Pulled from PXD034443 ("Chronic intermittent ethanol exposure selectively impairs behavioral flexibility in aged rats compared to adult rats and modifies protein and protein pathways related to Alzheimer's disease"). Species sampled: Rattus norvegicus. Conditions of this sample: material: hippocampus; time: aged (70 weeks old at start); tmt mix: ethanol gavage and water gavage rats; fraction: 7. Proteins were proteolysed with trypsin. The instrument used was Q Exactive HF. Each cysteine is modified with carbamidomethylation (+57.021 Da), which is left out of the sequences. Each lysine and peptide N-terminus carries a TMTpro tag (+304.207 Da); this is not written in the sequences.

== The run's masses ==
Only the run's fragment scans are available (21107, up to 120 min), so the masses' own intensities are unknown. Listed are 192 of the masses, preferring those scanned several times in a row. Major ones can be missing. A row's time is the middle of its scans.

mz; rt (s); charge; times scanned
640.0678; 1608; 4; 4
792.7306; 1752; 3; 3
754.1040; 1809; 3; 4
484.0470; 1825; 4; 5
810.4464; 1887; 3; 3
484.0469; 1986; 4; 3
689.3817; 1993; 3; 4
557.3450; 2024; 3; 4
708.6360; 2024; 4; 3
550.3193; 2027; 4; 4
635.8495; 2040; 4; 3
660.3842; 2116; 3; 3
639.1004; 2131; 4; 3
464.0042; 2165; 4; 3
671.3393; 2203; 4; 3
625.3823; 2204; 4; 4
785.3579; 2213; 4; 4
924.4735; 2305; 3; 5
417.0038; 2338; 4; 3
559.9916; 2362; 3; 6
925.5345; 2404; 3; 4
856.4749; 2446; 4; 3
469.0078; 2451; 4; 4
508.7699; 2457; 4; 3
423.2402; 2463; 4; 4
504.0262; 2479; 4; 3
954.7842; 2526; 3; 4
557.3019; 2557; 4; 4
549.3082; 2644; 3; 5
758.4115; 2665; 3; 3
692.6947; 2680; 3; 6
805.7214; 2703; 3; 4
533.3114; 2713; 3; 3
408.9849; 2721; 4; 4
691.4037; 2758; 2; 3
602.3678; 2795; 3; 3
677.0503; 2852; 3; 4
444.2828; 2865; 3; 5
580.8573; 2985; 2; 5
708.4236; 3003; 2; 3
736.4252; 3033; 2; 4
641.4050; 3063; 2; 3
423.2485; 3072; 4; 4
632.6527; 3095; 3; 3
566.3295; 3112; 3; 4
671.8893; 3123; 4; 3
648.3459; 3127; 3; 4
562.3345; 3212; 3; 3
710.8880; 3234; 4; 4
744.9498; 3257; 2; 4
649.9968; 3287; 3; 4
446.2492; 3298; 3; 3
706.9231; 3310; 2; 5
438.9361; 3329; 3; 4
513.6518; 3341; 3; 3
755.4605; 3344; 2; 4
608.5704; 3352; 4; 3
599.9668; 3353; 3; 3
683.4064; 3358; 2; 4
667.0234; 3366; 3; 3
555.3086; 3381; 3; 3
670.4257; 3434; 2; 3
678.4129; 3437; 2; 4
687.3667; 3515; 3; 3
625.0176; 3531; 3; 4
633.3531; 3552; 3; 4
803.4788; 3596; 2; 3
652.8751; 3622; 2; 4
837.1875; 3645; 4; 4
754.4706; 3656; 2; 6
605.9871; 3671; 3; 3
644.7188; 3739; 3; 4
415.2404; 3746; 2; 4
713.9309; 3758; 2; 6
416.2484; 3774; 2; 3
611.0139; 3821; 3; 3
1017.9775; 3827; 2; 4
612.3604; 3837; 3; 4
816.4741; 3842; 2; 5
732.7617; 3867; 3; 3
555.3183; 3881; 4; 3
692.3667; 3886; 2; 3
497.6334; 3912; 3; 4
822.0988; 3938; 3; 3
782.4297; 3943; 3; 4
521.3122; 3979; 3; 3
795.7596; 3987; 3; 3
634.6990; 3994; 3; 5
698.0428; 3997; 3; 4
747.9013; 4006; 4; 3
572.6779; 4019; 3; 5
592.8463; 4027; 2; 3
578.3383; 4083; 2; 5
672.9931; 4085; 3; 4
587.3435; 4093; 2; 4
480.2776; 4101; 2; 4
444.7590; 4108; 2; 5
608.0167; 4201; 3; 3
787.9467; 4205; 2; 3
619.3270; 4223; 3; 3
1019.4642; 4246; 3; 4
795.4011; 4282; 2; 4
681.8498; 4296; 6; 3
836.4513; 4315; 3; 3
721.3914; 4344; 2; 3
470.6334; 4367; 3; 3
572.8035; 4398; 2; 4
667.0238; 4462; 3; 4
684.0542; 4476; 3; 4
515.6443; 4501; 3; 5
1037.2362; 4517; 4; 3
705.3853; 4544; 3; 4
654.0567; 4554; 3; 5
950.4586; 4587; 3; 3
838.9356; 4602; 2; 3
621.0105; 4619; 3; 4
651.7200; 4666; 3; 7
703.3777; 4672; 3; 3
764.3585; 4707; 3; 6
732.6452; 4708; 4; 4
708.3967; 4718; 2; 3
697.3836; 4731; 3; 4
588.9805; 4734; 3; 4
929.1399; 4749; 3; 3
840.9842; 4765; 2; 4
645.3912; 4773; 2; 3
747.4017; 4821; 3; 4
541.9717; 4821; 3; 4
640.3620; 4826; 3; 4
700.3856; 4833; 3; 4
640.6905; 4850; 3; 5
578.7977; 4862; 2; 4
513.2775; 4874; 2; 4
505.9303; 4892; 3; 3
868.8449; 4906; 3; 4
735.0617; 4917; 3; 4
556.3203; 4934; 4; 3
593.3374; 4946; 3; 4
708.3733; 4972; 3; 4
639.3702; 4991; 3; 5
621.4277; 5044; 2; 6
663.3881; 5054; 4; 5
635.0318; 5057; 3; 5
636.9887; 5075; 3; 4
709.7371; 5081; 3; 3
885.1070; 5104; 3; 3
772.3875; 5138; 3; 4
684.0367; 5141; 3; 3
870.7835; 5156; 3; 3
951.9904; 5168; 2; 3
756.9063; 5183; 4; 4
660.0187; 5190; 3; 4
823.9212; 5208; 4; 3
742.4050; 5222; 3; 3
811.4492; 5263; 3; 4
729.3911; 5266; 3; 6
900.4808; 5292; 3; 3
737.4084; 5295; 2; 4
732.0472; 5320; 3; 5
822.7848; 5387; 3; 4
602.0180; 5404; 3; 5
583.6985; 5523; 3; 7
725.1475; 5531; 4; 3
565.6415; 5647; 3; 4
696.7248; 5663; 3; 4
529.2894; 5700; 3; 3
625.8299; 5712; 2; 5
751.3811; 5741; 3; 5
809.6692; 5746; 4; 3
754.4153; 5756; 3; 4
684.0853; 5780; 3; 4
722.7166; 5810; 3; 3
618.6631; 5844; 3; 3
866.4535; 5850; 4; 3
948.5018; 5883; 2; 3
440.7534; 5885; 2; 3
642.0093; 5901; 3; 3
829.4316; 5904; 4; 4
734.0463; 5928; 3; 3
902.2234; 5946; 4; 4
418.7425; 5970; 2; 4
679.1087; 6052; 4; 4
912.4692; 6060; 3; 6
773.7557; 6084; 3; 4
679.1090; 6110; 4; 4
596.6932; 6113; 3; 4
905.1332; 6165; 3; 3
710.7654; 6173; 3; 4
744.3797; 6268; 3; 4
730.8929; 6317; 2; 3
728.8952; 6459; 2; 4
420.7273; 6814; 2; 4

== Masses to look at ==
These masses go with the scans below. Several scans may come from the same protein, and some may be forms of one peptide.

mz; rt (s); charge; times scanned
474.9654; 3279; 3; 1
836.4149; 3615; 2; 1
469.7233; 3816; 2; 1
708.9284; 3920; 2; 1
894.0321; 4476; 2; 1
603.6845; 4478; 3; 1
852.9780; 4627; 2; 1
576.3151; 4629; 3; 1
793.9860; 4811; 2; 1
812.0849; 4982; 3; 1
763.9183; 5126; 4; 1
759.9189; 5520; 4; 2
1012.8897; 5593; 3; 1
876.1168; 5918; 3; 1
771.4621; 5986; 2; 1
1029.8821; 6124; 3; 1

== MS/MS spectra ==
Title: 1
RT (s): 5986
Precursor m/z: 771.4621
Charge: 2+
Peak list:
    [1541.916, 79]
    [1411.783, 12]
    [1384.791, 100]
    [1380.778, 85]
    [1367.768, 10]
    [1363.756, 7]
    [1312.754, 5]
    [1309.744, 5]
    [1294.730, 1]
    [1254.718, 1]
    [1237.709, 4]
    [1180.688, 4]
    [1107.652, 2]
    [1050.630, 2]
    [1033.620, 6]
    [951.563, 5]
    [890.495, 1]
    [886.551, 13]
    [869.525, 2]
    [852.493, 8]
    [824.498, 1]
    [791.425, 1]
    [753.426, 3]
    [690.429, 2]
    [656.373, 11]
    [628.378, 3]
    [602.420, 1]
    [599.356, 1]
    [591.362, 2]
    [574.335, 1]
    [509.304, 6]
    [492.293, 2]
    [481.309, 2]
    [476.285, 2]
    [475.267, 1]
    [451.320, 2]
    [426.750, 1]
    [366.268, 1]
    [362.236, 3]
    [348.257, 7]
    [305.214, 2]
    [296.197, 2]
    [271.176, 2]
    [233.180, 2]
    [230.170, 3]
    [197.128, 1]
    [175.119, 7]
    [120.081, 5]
Peptide call: GFFPVVVGFIR (0.99)
Protein: Golgi transport 1B (Golt1b, B0BNB0)
Assignments: 120.08 imm. F; 175.12 y1; 271.18 y2-NH3; 296.20 PVV internal; 305.21 whole tag; 362.24 b1; 475.27 y4-NH3; 481.31 a2; 492.29 y4; 509.30 b2; 574.34 y5-NH3; 591.36 y5; 599.36 PVVVGF internal; 628.38 a3; 656.37 b3; 690.43 y6; 753.43 b4; 824.50 a5; 852.49 b5; 869.53 y8-NH3; 886.55 y8; 951.56 b6; 1033.62 y9; 1050.63 b7; 1107.65 b8; 1180.69 y10; 1254.72 b9; 1541.92 p

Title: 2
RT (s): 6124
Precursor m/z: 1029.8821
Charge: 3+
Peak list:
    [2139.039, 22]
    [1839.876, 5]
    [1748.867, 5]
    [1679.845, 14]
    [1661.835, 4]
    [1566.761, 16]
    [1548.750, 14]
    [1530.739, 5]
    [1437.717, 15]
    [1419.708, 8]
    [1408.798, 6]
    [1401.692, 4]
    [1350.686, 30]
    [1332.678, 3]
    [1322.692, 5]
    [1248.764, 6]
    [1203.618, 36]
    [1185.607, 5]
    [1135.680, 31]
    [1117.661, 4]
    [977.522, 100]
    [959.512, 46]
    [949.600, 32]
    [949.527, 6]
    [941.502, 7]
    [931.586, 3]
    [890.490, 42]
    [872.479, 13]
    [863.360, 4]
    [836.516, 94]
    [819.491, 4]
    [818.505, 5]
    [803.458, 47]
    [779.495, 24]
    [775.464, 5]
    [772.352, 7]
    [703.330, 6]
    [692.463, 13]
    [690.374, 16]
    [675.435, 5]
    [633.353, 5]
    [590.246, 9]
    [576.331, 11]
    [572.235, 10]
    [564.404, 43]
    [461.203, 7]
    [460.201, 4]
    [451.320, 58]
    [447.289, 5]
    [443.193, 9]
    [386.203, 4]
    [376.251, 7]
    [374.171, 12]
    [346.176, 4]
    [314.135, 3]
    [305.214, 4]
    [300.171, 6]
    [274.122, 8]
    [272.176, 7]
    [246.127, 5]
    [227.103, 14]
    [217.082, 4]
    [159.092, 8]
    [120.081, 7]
Peptide call: AAEGGLSSPEFSELCIWLGSQIK (0.99)
Protein: Family with sequence similarity 98, member B (Fam98b, D4AE02)
Assignments: 120.08 imm. F; 159.09 imm. W; 217.08 SE internal; 227.10 PE internal; 246.13 LC-CO internal; 272.18 IW-CO internal; 274.12 LC internal; 300.17 IW internal; 305.21 whole tag; 314.14 SPE internal; 374.17 PEF internal; 376.25 b1; 386.20 LGSQ internal; 447.29 b2; 451.32 y1; 460.20 CIW internal; 461.20 SPEF internal; 564.40 y2; 576.33 b3; 590.25 PEFSE internal; 633.35 b4; 675.44 y3-NH3; 690.37 b5; 692.46 y3; 703.33 PEFSEL internal; 775.46 a6; 779.50 y4; 803.46 b6; 818.51 y5-H2O; 819.49 y5-NH3; 836.52 y5; 872.48 b7-H2O; 890.49 b7; 931.59 y6-H2O; 949.53 a8; 949.60 y6; 959.51 b8-H2O; 977.52 b8; 1117.66 y7-H2O; 1135.68 y7; 1185.61 b10-H2O; 1203.62 b10; 1248.76 y8; 1322.69 a11; 1332.68 b11-H2O; 1350.69 b11; 1408.80 y9; 1419.71 b12-H2O; 1437.72 b12; 1548.75 b13-H2O; 1566.76 b13; 1661.84 b14-H2O; 1679.85 b14; 1839.88 b15; 2139.04 b17

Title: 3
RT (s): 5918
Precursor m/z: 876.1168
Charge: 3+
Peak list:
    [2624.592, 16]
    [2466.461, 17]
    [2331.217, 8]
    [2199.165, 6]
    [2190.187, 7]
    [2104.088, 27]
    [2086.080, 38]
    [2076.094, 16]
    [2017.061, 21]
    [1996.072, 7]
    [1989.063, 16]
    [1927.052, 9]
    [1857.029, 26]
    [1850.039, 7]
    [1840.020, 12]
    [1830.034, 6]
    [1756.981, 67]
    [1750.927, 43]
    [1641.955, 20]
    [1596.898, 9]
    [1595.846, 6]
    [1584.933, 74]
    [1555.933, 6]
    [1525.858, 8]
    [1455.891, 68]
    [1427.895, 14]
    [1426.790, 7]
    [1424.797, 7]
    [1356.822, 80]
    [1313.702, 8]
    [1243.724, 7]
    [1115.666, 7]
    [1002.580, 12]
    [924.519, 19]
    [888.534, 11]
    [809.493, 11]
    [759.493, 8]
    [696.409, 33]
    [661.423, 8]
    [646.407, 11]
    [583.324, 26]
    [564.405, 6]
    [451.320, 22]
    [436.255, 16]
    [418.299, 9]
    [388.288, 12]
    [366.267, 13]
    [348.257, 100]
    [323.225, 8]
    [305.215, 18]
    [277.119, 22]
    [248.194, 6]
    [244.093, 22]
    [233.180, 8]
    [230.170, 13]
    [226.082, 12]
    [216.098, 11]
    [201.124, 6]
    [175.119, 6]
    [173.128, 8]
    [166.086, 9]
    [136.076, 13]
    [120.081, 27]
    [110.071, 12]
Peptide call: MFILDKVEGDTCSLNEF (0.99)
Protein: Sarcoplasmic/endoplasmic reticulum calcium ATPase 2 (Atp2a2, P11507)
Assignments: 120.08 imm. F; 166.09 y1; 173.13 SL-CO internal; 201.12 SL internal; 216.10 NE-CO internal; 226.08 NE-H2O internal; 244.09 NE internal; 277.12 y2-H2O; 305.22 whole tag; 436.26 b1; 583.32 b2; 661.42 LDK internal; 696.41 b3; 809.49 b4; 924.52 b5; 1356.82 b6; 1427.90 a7; 1455.89 b7; 1584.93 b8; 1641.96 b9; 1756.98 b10; 1840.02 b11-H2O

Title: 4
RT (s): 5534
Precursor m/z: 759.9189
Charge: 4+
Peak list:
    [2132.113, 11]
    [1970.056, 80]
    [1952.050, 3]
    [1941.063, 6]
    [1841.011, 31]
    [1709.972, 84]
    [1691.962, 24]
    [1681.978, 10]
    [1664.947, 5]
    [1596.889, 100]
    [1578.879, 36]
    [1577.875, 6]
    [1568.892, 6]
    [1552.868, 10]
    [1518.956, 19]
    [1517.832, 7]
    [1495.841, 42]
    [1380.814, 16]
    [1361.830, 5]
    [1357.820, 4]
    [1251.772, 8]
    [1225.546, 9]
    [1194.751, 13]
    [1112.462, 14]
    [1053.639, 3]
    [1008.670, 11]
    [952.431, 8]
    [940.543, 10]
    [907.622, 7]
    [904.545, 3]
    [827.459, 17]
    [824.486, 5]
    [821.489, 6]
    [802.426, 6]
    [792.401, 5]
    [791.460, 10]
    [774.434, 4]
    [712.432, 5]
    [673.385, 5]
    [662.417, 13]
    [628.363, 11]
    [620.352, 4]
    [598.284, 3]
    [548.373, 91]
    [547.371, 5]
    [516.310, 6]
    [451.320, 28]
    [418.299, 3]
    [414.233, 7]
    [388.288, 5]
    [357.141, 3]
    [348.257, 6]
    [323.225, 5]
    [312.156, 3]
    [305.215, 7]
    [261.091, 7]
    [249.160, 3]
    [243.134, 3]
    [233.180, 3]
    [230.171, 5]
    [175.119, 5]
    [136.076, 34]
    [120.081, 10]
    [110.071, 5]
Peptide call: KGITWGEDTLMEYLENPK (0.99)
Protein: Cytochrome c, somatic (Cycs, P62898)
Assignments: 136.08 imm. Y; 243.13 LE internal; 261.09 ME internal; 305.22 whole tag; 451.32 y1; 548.37 y2; 662.42 y3; 774.43 y4-NH3; 791.46 y4; 904.55 y5; 907.62 b3; 1008.67 b4; 1194.75 b5; 1251.77 b6; 1380.81 b7; 1495.84 b8; 1568.89 a9; 1578.88 b9-H2O; 1596.89 b9; 1681.98 a10; 1691.96 b10-H2O; 1709.97 b10; 1841.01 b11; 1952.05 b12-H2O; 1970.06 b12

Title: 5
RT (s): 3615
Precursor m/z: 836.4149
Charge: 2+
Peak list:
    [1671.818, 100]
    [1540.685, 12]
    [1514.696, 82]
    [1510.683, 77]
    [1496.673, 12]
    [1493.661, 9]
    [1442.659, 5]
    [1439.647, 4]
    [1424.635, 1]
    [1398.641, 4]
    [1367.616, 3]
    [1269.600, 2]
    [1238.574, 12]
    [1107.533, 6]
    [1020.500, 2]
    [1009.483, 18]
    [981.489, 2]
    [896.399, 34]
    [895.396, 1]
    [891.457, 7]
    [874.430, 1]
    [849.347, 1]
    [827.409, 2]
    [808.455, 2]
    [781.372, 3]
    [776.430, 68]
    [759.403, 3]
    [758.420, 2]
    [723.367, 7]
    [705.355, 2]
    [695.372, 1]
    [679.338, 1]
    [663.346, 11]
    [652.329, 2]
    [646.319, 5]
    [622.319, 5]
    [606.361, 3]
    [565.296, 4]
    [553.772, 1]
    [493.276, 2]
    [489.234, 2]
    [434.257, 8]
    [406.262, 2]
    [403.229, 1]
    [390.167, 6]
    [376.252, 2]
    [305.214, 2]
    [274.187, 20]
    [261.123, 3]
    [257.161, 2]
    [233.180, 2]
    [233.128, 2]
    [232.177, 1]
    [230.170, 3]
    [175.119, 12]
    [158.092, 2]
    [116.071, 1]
Peptide call: EMSEDLPYEVR (0.99)
Protein: Aspartoacylase (Aspa, Q9R1T5)
Assignments: 158.09 y1-NH3; 175.12 y1; 257.16 y2-NH3; 274.19 y2; 305.21 whole tag; 390.17 PYE internal; 403.23 y3; 406.26 a1; 434.26 b1; 489.23 DLPY internal; 565.30 b2; 646.32 y5-NH3; 652.33 b3; 663.35 y5; 758.42 y6-H2O; 759.40 y6-NH3; 776.43 y6; 781.37 b4; 827.41 p-H2O 2+; 874.43 y7-NH3; 891.46 y7; 896.40 b5; 981.49 a6; 1009.48 b6; 1020.50 y8; 1107.53 y9; 1238.57 y10; 1269.60 b8; 1398.64 b9; 1671.82 p

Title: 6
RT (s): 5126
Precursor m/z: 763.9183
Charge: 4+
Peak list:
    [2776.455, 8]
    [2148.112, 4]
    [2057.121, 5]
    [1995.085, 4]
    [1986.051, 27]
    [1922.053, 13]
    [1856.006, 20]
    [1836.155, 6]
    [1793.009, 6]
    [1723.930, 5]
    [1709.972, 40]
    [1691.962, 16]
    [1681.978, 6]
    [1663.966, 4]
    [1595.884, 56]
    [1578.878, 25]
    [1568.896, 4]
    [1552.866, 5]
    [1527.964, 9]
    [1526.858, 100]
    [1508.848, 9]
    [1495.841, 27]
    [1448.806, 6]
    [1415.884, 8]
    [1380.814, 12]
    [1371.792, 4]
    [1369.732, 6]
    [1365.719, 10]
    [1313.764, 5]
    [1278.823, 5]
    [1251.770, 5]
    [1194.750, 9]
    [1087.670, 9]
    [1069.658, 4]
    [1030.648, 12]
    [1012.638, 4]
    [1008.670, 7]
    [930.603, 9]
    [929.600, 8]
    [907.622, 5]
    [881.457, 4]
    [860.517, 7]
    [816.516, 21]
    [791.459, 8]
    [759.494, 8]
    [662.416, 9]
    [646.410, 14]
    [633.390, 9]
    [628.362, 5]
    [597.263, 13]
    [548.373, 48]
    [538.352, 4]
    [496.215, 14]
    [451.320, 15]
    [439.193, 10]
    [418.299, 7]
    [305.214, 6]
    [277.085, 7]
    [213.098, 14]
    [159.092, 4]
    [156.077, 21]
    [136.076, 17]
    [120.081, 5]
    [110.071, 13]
Against scan 4, the neutral mass is about 16.00 Da heavier. Shared peaks include that scan's b6, b7, b8, b10, y1, y2, y3 and y4. Moved by the same mass: scan 4's b12 to 1986.05.
Peptide call: KGITWGEDTLM[Oxidation]EYLENPK (0.99)
Protein: Cytochrome c, somatic (Cycs, P62898)
Assignments: 136.08 imm. Y; 159.09 imm. W; 305.21 whole tag; 451.32 y1; 548.37 y2; 662.42 y3; 791.46 y4; 907.62 b3; 1008.67 b4; 1194.75 b5; 1251.77 b6; 1380.81 b7; 1495.84 b8; 1578.88 b9-H2O; 1681.98 a10; 1691.96 b10-H2O; 1709.97 b10; 1793.01 b11-CH4SO; 1922.05 b12-CH4SO; 1986.05 b12

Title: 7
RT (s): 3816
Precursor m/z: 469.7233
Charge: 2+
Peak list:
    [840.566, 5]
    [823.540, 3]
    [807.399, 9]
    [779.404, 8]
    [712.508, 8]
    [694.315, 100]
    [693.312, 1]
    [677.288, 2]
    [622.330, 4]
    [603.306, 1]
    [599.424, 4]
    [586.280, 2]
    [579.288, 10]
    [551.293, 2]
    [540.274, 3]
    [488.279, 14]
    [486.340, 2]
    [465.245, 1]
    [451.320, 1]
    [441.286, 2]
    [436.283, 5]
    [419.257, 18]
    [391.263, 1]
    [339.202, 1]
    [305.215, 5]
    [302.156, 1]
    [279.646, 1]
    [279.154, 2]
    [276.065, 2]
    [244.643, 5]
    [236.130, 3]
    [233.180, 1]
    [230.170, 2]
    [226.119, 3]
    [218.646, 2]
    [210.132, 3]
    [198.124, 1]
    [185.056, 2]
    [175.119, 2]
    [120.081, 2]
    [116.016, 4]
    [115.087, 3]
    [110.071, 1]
Peptide call: no reliable match

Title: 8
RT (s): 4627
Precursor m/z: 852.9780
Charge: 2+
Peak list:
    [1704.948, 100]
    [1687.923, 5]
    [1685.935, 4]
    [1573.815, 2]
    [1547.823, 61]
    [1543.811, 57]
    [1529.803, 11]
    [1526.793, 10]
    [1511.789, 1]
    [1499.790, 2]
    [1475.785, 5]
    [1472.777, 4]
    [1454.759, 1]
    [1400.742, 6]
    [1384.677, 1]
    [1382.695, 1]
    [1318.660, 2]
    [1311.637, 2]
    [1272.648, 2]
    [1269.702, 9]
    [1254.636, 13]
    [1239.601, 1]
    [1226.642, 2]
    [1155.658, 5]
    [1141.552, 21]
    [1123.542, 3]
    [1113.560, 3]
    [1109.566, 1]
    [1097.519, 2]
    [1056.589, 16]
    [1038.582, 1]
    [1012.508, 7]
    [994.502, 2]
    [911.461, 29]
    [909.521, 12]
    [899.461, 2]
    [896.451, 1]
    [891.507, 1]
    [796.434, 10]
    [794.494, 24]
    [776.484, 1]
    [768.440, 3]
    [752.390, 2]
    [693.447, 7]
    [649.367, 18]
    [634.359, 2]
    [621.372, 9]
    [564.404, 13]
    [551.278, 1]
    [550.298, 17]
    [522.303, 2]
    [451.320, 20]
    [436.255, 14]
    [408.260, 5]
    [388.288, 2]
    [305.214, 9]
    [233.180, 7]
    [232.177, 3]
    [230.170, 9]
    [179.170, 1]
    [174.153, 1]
Peptide call: MNVFDTELK (0.99)
Protein: Sarcoplasmic/endoplasmic reticulum calcium ATPase 2 (Atp2a2, P11507)
Assignments: 305.21 whole tag; 408.26 a1; 436.26 b1; 451.32 y1; 522.30 a2; 550.30 b2; 564.40 y2; 621.37 a3; 649.37 b3; 693.45 y3; 768.44 a4; 776.48 y4-H2O; 794.49 y4; 796.43 b4; 891.51 y5-H2O; 909.52 y5; 911.46 b5; 994.50 b6-H2O; 1012.51 b6; 1038.58 y6-H2O; 1056.59 y6; 1113.56 a7; 1123.54 b7-H2O; 1141.55 b7; 1155.66 y7; 1226.64 a8; 1254.64 b8; 1269.70 y8; 1704.95 p

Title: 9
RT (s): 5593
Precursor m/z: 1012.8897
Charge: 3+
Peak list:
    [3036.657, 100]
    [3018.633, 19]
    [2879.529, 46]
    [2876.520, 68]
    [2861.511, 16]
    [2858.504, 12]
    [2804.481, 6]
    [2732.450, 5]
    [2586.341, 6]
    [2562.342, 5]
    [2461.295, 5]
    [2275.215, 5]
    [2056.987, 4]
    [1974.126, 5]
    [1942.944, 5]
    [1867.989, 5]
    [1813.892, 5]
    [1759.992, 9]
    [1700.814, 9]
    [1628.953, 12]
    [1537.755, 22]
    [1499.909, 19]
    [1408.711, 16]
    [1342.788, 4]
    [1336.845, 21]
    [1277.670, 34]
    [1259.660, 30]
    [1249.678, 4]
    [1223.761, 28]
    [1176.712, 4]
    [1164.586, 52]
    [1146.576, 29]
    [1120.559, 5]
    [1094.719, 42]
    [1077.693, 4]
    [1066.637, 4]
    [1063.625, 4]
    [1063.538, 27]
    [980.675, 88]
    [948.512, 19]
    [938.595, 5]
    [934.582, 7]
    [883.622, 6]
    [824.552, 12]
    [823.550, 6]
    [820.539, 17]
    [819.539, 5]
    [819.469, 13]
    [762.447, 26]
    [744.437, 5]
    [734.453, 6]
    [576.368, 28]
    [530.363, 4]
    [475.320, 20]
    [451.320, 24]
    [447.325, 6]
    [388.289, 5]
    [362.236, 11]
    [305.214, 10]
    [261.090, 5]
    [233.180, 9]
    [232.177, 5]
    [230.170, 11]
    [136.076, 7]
Peptide call: GITWGEDTLMEYLENPKK (0.99)
Protein: Cytochrome c, somatic (Cycs, P62898)
Assignments: 136.08 imm. Y; 261.09 ME internal; 305.21 whole tag; 362.24 b1; 447.33 a2; 451.32 y1; 475.32 b2; 530.36 PK internal; 576.37 b3; 734.45 a4; 744.44 b4-H2O; 762.45 b4; 819.47 b5; 883.62 y2; 948.51 b6; 980.68 y3; 1063.54 b7; 1077.69 y4-NH3; 1094.72 y4; 1146.58 b8-H2O; 1164.59 b8; 1223.76 y5; 1249.68 a9; 1259.66 b9-H2O; 1277.67 b9; 1336.85 y6; 1408.71 b10; 1499.91 y7; 1537.76 b11; 1628.95 y8; 1700.81 b12; 1759.99 y9; 1813.89 b13; 1942.94 b14; 1974.13 y11; 2056.99 b15; 2275.22 y14; 2461.30 y15; 2562.34 y16; 2586.34 b17; 3036.66 p

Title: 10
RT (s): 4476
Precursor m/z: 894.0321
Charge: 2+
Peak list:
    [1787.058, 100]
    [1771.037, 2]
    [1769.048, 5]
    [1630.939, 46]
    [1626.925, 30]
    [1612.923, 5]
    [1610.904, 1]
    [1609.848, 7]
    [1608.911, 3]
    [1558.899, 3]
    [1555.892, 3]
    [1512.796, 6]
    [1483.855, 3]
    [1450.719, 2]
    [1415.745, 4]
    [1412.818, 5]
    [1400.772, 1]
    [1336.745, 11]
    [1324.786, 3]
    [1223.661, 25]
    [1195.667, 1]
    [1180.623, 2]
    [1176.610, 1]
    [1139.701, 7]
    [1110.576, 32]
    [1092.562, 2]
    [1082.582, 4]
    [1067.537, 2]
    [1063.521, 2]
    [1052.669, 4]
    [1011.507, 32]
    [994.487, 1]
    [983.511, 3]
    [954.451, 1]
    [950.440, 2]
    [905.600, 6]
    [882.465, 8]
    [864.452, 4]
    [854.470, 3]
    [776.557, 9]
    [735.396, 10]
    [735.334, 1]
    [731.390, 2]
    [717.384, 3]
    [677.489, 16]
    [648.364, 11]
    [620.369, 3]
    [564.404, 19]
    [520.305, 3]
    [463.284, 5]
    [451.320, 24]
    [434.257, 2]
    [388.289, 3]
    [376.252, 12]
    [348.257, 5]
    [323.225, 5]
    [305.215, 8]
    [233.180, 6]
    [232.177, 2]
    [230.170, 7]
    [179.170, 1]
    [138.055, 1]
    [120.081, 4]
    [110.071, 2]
Peptide call: ASGQSFEVILK (0.99)
Protein: Stathmin-3 (Stmn3, Q9JHU6)
Assignments: 120.08 imm. F; 305.22 whole tag; 348.26 a1; 376.25 b1; 451.32 y1; 463.28 b2; 520.31 b3; 564.40 y2; 620.37 a4; 648.36 b4; 677.49 y3; 717.38 b5-H2O; 735.40 b5; 776.56 y4; 854.47 a6; 864.45 b6-H2O; 882.47 b6; 905.60 y5; 983.51 a7; 994.49 b7-NH3; 1011.51 b7; 1052.67 y6; 1082.58 a8; 1092.56 b8-H2O; 1110.58 b8; 1139.70 y7; 1195.67 a9; 1223.66 b9; 1324.79 y9; 1336.75 b10; 1787.06 p

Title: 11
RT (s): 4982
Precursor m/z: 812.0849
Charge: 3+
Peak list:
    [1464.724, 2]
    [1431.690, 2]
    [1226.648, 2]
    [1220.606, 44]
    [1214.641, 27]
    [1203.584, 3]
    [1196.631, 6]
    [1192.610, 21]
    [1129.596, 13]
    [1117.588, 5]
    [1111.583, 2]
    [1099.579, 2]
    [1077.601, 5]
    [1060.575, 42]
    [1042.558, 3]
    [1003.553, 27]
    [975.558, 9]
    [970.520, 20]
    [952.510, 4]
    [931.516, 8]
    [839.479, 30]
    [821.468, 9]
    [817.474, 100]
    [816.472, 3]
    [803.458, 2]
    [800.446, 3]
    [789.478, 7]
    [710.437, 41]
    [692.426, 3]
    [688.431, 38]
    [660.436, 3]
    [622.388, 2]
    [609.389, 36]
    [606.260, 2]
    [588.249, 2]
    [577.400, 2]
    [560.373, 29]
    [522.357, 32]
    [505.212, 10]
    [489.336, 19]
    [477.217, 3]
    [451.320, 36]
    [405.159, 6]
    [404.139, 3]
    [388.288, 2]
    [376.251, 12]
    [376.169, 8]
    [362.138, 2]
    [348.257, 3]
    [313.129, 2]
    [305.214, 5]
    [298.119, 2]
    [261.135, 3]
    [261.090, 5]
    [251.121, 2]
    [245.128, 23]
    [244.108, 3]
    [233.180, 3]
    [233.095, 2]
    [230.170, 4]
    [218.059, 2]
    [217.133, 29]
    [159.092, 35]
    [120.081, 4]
Peptide call: ALAQEWGCPFMETSAK (0.99)
Protein: Ras-related protein Rap-2 (Rap2c, A6JMT3)
Assignments: 120.08 imm. F; 159.09 imm. W; 217.13 PF-CO internal; 218.06 GC internal; 233.10 ME-CO internal; 244.11 WG internal; 245.13 PF internal; 261.09 ME internal; 305.21 whole tag; 348.26 a1; 362.14 MET internal; 376.17 PFM internal; 376.25 b1; 404.14 WGC internal; 405.16 CPF internal; 451.32 y1; 489.34 b2; 505.21 PFME internal; 522.36 y2; 560.37 b3; 606.26 PFMET internal; 609.39 y3; 660.44 a4; 688.43 b4; 692.43 y4-H2O; 710.44 y4; 789.48 a5; 800.45 b5-NH3; 817.47 b5; 821.47 y5-H2O; 839.48 y5; 952.51 y6-H2O; 970.52 y6; 975.56 a6; 1003.55 b6; 1042.56 b7-H2O; 1060.58 b7; 1099.58 y7-H2O; 1117.59 y7; 1192.61 a8; 1196.63 y8-H2O; 1203.58 b8-NH3; 1214.64 y8; 1220.61 b8; 1431.69 y10; 1464.72 b10

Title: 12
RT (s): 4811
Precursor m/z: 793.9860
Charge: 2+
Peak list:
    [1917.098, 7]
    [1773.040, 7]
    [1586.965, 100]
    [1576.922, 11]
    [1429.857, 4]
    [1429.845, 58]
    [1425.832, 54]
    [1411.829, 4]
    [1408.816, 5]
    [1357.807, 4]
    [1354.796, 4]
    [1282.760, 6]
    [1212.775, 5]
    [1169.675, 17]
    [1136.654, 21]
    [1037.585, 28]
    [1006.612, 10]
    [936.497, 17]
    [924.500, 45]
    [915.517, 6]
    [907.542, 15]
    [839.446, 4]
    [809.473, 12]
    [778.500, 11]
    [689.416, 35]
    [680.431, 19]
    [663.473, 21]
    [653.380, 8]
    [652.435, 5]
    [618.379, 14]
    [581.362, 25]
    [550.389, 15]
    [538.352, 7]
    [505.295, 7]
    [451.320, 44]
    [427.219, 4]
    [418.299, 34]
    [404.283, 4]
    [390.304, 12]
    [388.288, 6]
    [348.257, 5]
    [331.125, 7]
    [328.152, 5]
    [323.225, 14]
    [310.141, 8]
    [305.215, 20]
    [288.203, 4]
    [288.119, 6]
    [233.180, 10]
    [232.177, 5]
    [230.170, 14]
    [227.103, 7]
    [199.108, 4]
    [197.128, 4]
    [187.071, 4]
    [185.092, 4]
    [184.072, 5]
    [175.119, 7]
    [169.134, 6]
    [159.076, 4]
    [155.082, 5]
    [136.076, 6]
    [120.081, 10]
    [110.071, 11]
Peptide call: LYVEDLVK (0.99)
Protein: Leucine-rich repeat-containing protein 49 (Lrrc49, F7FG58)
Assignments: 136.08 imm. Y; 305.22 whole tag; 390.30 a1; 418.30 b1; 451.32 y1; 550.39 y2; 581.36 b2; 652.44 a3; 663.47 y3; 680.43 b3; 778.50 y4; 809.47 b4; 907.54 y5; 924.50 b5; 1006.61 y6; 1037.59 b6; 1136.65 b7; 1169.68 y7; 1586.97 p

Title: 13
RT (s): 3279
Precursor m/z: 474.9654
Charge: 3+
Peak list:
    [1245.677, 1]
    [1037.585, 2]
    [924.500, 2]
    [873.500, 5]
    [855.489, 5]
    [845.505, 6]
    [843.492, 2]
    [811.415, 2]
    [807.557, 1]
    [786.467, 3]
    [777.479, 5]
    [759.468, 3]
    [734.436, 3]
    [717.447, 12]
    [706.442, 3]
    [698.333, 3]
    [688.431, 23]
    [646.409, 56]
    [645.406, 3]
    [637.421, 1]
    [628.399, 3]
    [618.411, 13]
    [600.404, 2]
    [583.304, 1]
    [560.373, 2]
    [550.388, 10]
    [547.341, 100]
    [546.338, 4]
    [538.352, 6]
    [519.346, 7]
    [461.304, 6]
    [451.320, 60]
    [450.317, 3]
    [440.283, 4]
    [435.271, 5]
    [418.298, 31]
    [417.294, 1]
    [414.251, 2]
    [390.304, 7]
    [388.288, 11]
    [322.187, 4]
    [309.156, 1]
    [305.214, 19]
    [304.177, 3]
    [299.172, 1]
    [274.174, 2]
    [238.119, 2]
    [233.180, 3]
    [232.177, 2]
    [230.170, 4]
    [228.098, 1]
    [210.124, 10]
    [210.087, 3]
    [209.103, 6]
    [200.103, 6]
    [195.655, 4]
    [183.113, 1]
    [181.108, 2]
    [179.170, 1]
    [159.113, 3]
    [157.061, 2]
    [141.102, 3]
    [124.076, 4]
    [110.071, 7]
Peptide call: IEVAS[Dehydrated]SVK (0.85)
Protein: Sarcoplasmic/endoplasmic reticulum calcium ATPase 2 (Atp2a2, P11507)
Assignments: 157.06 S[Dehydrated]S internal; 210.09 AS[Dehydrated]S-H2O internal; 228.10 AS[Dehydrated]S internal; 305.21 whole tag; 390.30 a1; 418.30 b1; 451.32 y1; 519.35 a2; 547.34 b2; 550.39 y2; 618.41 a3; 628.40 b3-H2O; 637.42 y3; 646.41 b3; 688.43 y4-H2O; 706.44 y4; 717.45 b4; 759.47 y5-H2O; 777.48 y5; 786.47 b5; 845.51 a6; 855.49 b6-H2O; 873.50 b6

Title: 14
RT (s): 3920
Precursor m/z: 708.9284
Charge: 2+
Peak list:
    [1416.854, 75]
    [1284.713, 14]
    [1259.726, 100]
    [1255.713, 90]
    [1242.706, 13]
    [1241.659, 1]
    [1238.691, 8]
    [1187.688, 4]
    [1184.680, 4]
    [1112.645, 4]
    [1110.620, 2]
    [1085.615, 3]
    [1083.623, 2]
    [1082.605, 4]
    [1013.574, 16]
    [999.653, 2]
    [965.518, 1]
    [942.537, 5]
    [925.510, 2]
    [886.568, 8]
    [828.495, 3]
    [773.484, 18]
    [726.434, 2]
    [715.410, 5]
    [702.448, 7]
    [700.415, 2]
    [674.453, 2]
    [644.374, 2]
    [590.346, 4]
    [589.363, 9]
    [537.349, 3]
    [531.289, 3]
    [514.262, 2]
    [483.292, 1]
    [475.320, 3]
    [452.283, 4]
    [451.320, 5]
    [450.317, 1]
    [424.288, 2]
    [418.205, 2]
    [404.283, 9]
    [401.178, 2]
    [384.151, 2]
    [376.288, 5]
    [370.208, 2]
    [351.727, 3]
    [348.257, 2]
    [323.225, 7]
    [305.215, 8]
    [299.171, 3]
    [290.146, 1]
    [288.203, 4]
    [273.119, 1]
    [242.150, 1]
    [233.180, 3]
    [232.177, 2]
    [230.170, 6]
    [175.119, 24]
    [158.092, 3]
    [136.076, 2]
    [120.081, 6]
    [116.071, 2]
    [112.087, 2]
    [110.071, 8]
Peptide call: VANIAIIQDR (0.99)
Protein: Leucine-rich repeat-containing protein 49 (Lrrc49, F7FG58)
Assignments: 112.09 imm. R-NH3; 158.09 y1-NH3; 175.12 y1; 273.12 y2-NH3; 290.15 y2; 299.17 ANI internal; 305.22 whole tag; 370.21 ANIA internal; 376.29 a1; 401.18 y3-NH3; 404.28 b1; 418.21 y3; 475.32 b2; 514.26 y4-NH3; 531.29 y4; 589.36 b3; 644.37 y5; 674.45 a4; 700.42 p-NH3 2+; 702.45 b4; 715.41 y6; 773.48 b5; 828.50 y7; 886.57 b6; 925.51 y8-NH3; 942.54 y8; 999.65 b7; 1013.57 y9; 1416.85 p

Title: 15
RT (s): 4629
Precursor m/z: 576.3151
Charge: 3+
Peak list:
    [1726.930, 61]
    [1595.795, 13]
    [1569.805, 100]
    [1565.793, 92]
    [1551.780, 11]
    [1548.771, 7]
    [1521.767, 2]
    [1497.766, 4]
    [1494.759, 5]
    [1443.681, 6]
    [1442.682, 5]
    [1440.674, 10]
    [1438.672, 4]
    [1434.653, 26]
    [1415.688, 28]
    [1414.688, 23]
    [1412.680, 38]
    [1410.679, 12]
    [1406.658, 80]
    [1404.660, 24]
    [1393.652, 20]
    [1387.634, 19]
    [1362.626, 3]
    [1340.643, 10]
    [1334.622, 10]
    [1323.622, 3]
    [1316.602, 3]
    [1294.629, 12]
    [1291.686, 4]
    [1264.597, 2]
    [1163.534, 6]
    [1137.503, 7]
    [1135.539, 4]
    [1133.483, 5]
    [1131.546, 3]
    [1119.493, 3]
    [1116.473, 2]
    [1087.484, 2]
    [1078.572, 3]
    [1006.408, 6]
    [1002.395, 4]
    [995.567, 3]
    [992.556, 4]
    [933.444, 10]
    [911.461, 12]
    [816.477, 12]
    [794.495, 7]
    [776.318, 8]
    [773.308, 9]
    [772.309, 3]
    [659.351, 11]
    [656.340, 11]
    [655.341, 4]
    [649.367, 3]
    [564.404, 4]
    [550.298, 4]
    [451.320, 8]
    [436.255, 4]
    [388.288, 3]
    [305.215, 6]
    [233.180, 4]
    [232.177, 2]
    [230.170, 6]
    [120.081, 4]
Peptide call: MNVFDTELK with a sodium ion in place of a proton (+21.982 Da); the site is not settled (0.40)
Protein: Sarcoplasmic/endoplasmic reticulum calcium ATPase 2 (Atp2a2, P11507), if the peptide is right
Assignments: 120.08 imm. F; 305.22 whole tag; 436.26 b1; 451.32 y1; 550.30 b2; 564.40 y2; 649.37 b3; 816.48 y4; 911.46 b5; 1078.57 y6; 1135.54 a7; 1163.53 b7; 1291.69 y8; 1726.93 p

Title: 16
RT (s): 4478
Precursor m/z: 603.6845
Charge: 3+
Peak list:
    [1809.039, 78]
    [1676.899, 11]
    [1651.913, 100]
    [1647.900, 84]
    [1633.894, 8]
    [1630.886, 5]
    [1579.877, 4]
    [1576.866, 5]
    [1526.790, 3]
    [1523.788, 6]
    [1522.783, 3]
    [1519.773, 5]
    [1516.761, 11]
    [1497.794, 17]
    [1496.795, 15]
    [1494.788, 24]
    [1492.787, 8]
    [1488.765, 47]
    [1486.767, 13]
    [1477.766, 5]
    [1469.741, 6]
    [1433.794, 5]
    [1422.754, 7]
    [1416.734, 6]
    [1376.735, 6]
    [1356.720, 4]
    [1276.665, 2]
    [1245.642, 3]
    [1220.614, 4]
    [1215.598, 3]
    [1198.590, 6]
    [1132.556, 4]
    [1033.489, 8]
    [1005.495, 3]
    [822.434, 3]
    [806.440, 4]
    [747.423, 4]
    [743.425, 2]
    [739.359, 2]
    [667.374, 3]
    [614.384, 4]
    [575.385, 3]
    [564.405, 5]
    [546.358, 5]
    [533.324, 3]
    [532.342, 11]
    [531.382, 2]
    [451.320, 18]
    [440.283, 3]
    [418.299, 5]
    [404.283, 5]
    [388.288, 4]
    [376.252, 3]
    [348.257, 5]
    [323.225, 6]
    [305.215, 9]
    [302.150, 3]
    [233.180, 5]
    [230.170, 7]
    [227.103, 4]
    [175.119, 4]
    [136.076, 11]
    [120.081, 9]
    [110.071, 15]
Peptide call: ASGQSFEVILK with a sodium ion in place of a proton (+21.982 Da); the site is not settled (0.35)
Protein: Stathmin-3 (Stmn3, Q9JHU6), if the peptide is right
Assignments: 120.08 imm. F; 305.22 whole tag; 348.26 a1; 376.25 b1; 451.32 y1; 564.41 y2; 1005.50 a7; 1033.49 b7; 1132.56 b8; 1245.64 b9; 1433.79 y10; 1809.04 p

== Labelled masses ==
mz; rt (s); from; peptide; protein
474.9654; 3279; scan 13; IEVAS[Dehydrated]SVK; Atp2a2
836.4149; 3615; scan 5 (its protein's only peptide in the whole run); EMSEDLPYEVR; Aspa (rests on one peptide)
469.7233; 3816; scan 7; not assigned; -
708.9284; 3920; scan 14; VANIAIIQDR; Lrrc49
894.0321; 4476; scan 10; ASGQSFEVILK; Stmn3
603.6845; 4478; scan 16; ASGQSFEVILK + a sodium ion in place of a proton (+21.982 Da) (site open) (only a guess); Stmn3, if the peptide is right
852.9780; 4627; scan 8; MNVFDTELK; Atp2a2
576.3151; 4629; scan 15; MNVFDTELK, carrying a sodium ion in place of a proton (+21.982 Da) at an undetermined site (only a guess); Atp2a2, if the peptide is right
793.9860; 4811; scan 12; LYVEDLVK; Lrrc49
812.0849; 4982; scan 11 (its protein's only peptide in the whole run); ALAQEWGCPFMETSAK; Rap2c (rests on one peptide)
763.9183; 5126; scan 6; KGITWGEDTLM[Oxidation]EYLENPK; Cycs
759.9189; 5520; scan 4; KGITWGEDTLMEYLENPK; Cycs
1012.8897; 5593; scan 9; GITWGEDTLMEYLENPKK; Cycs
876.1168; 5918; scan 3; MFILDKVEGDTCSLNEF; Atp2a2
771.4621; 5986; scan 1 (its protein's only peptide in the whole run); GFFPVVVGFIR; Golt1b (rests on one peptide)
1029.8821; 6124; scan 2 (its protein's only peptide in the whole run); AAEGGLSSPEFSELCIWLGSQIK; Fam98b (rests on one peptide)

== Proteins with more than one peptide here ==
- Scans 3, 8 and 13: 3 peptides of Sarcoplasmic/endoplasmic reticulum calcium ATPase 2 (Atp2a2, P11507). These scans cover residues 366-382, 452-460 and 604-611 of its 1043 residues. Scan 15 may belong here too.
- Scans 4, 6 and 9: 2 peptides of Cytochrome c, somatic (Cycs, P62898). These scans cover residues 56-74 of its 105 residues.
- Scans 12 and 14: 2 peptides of Leucine-rich repeat-containing protein 49 (Lrrc49, F7FG58). These scans cover residues 421-430 and 696-703 of its 752 residues.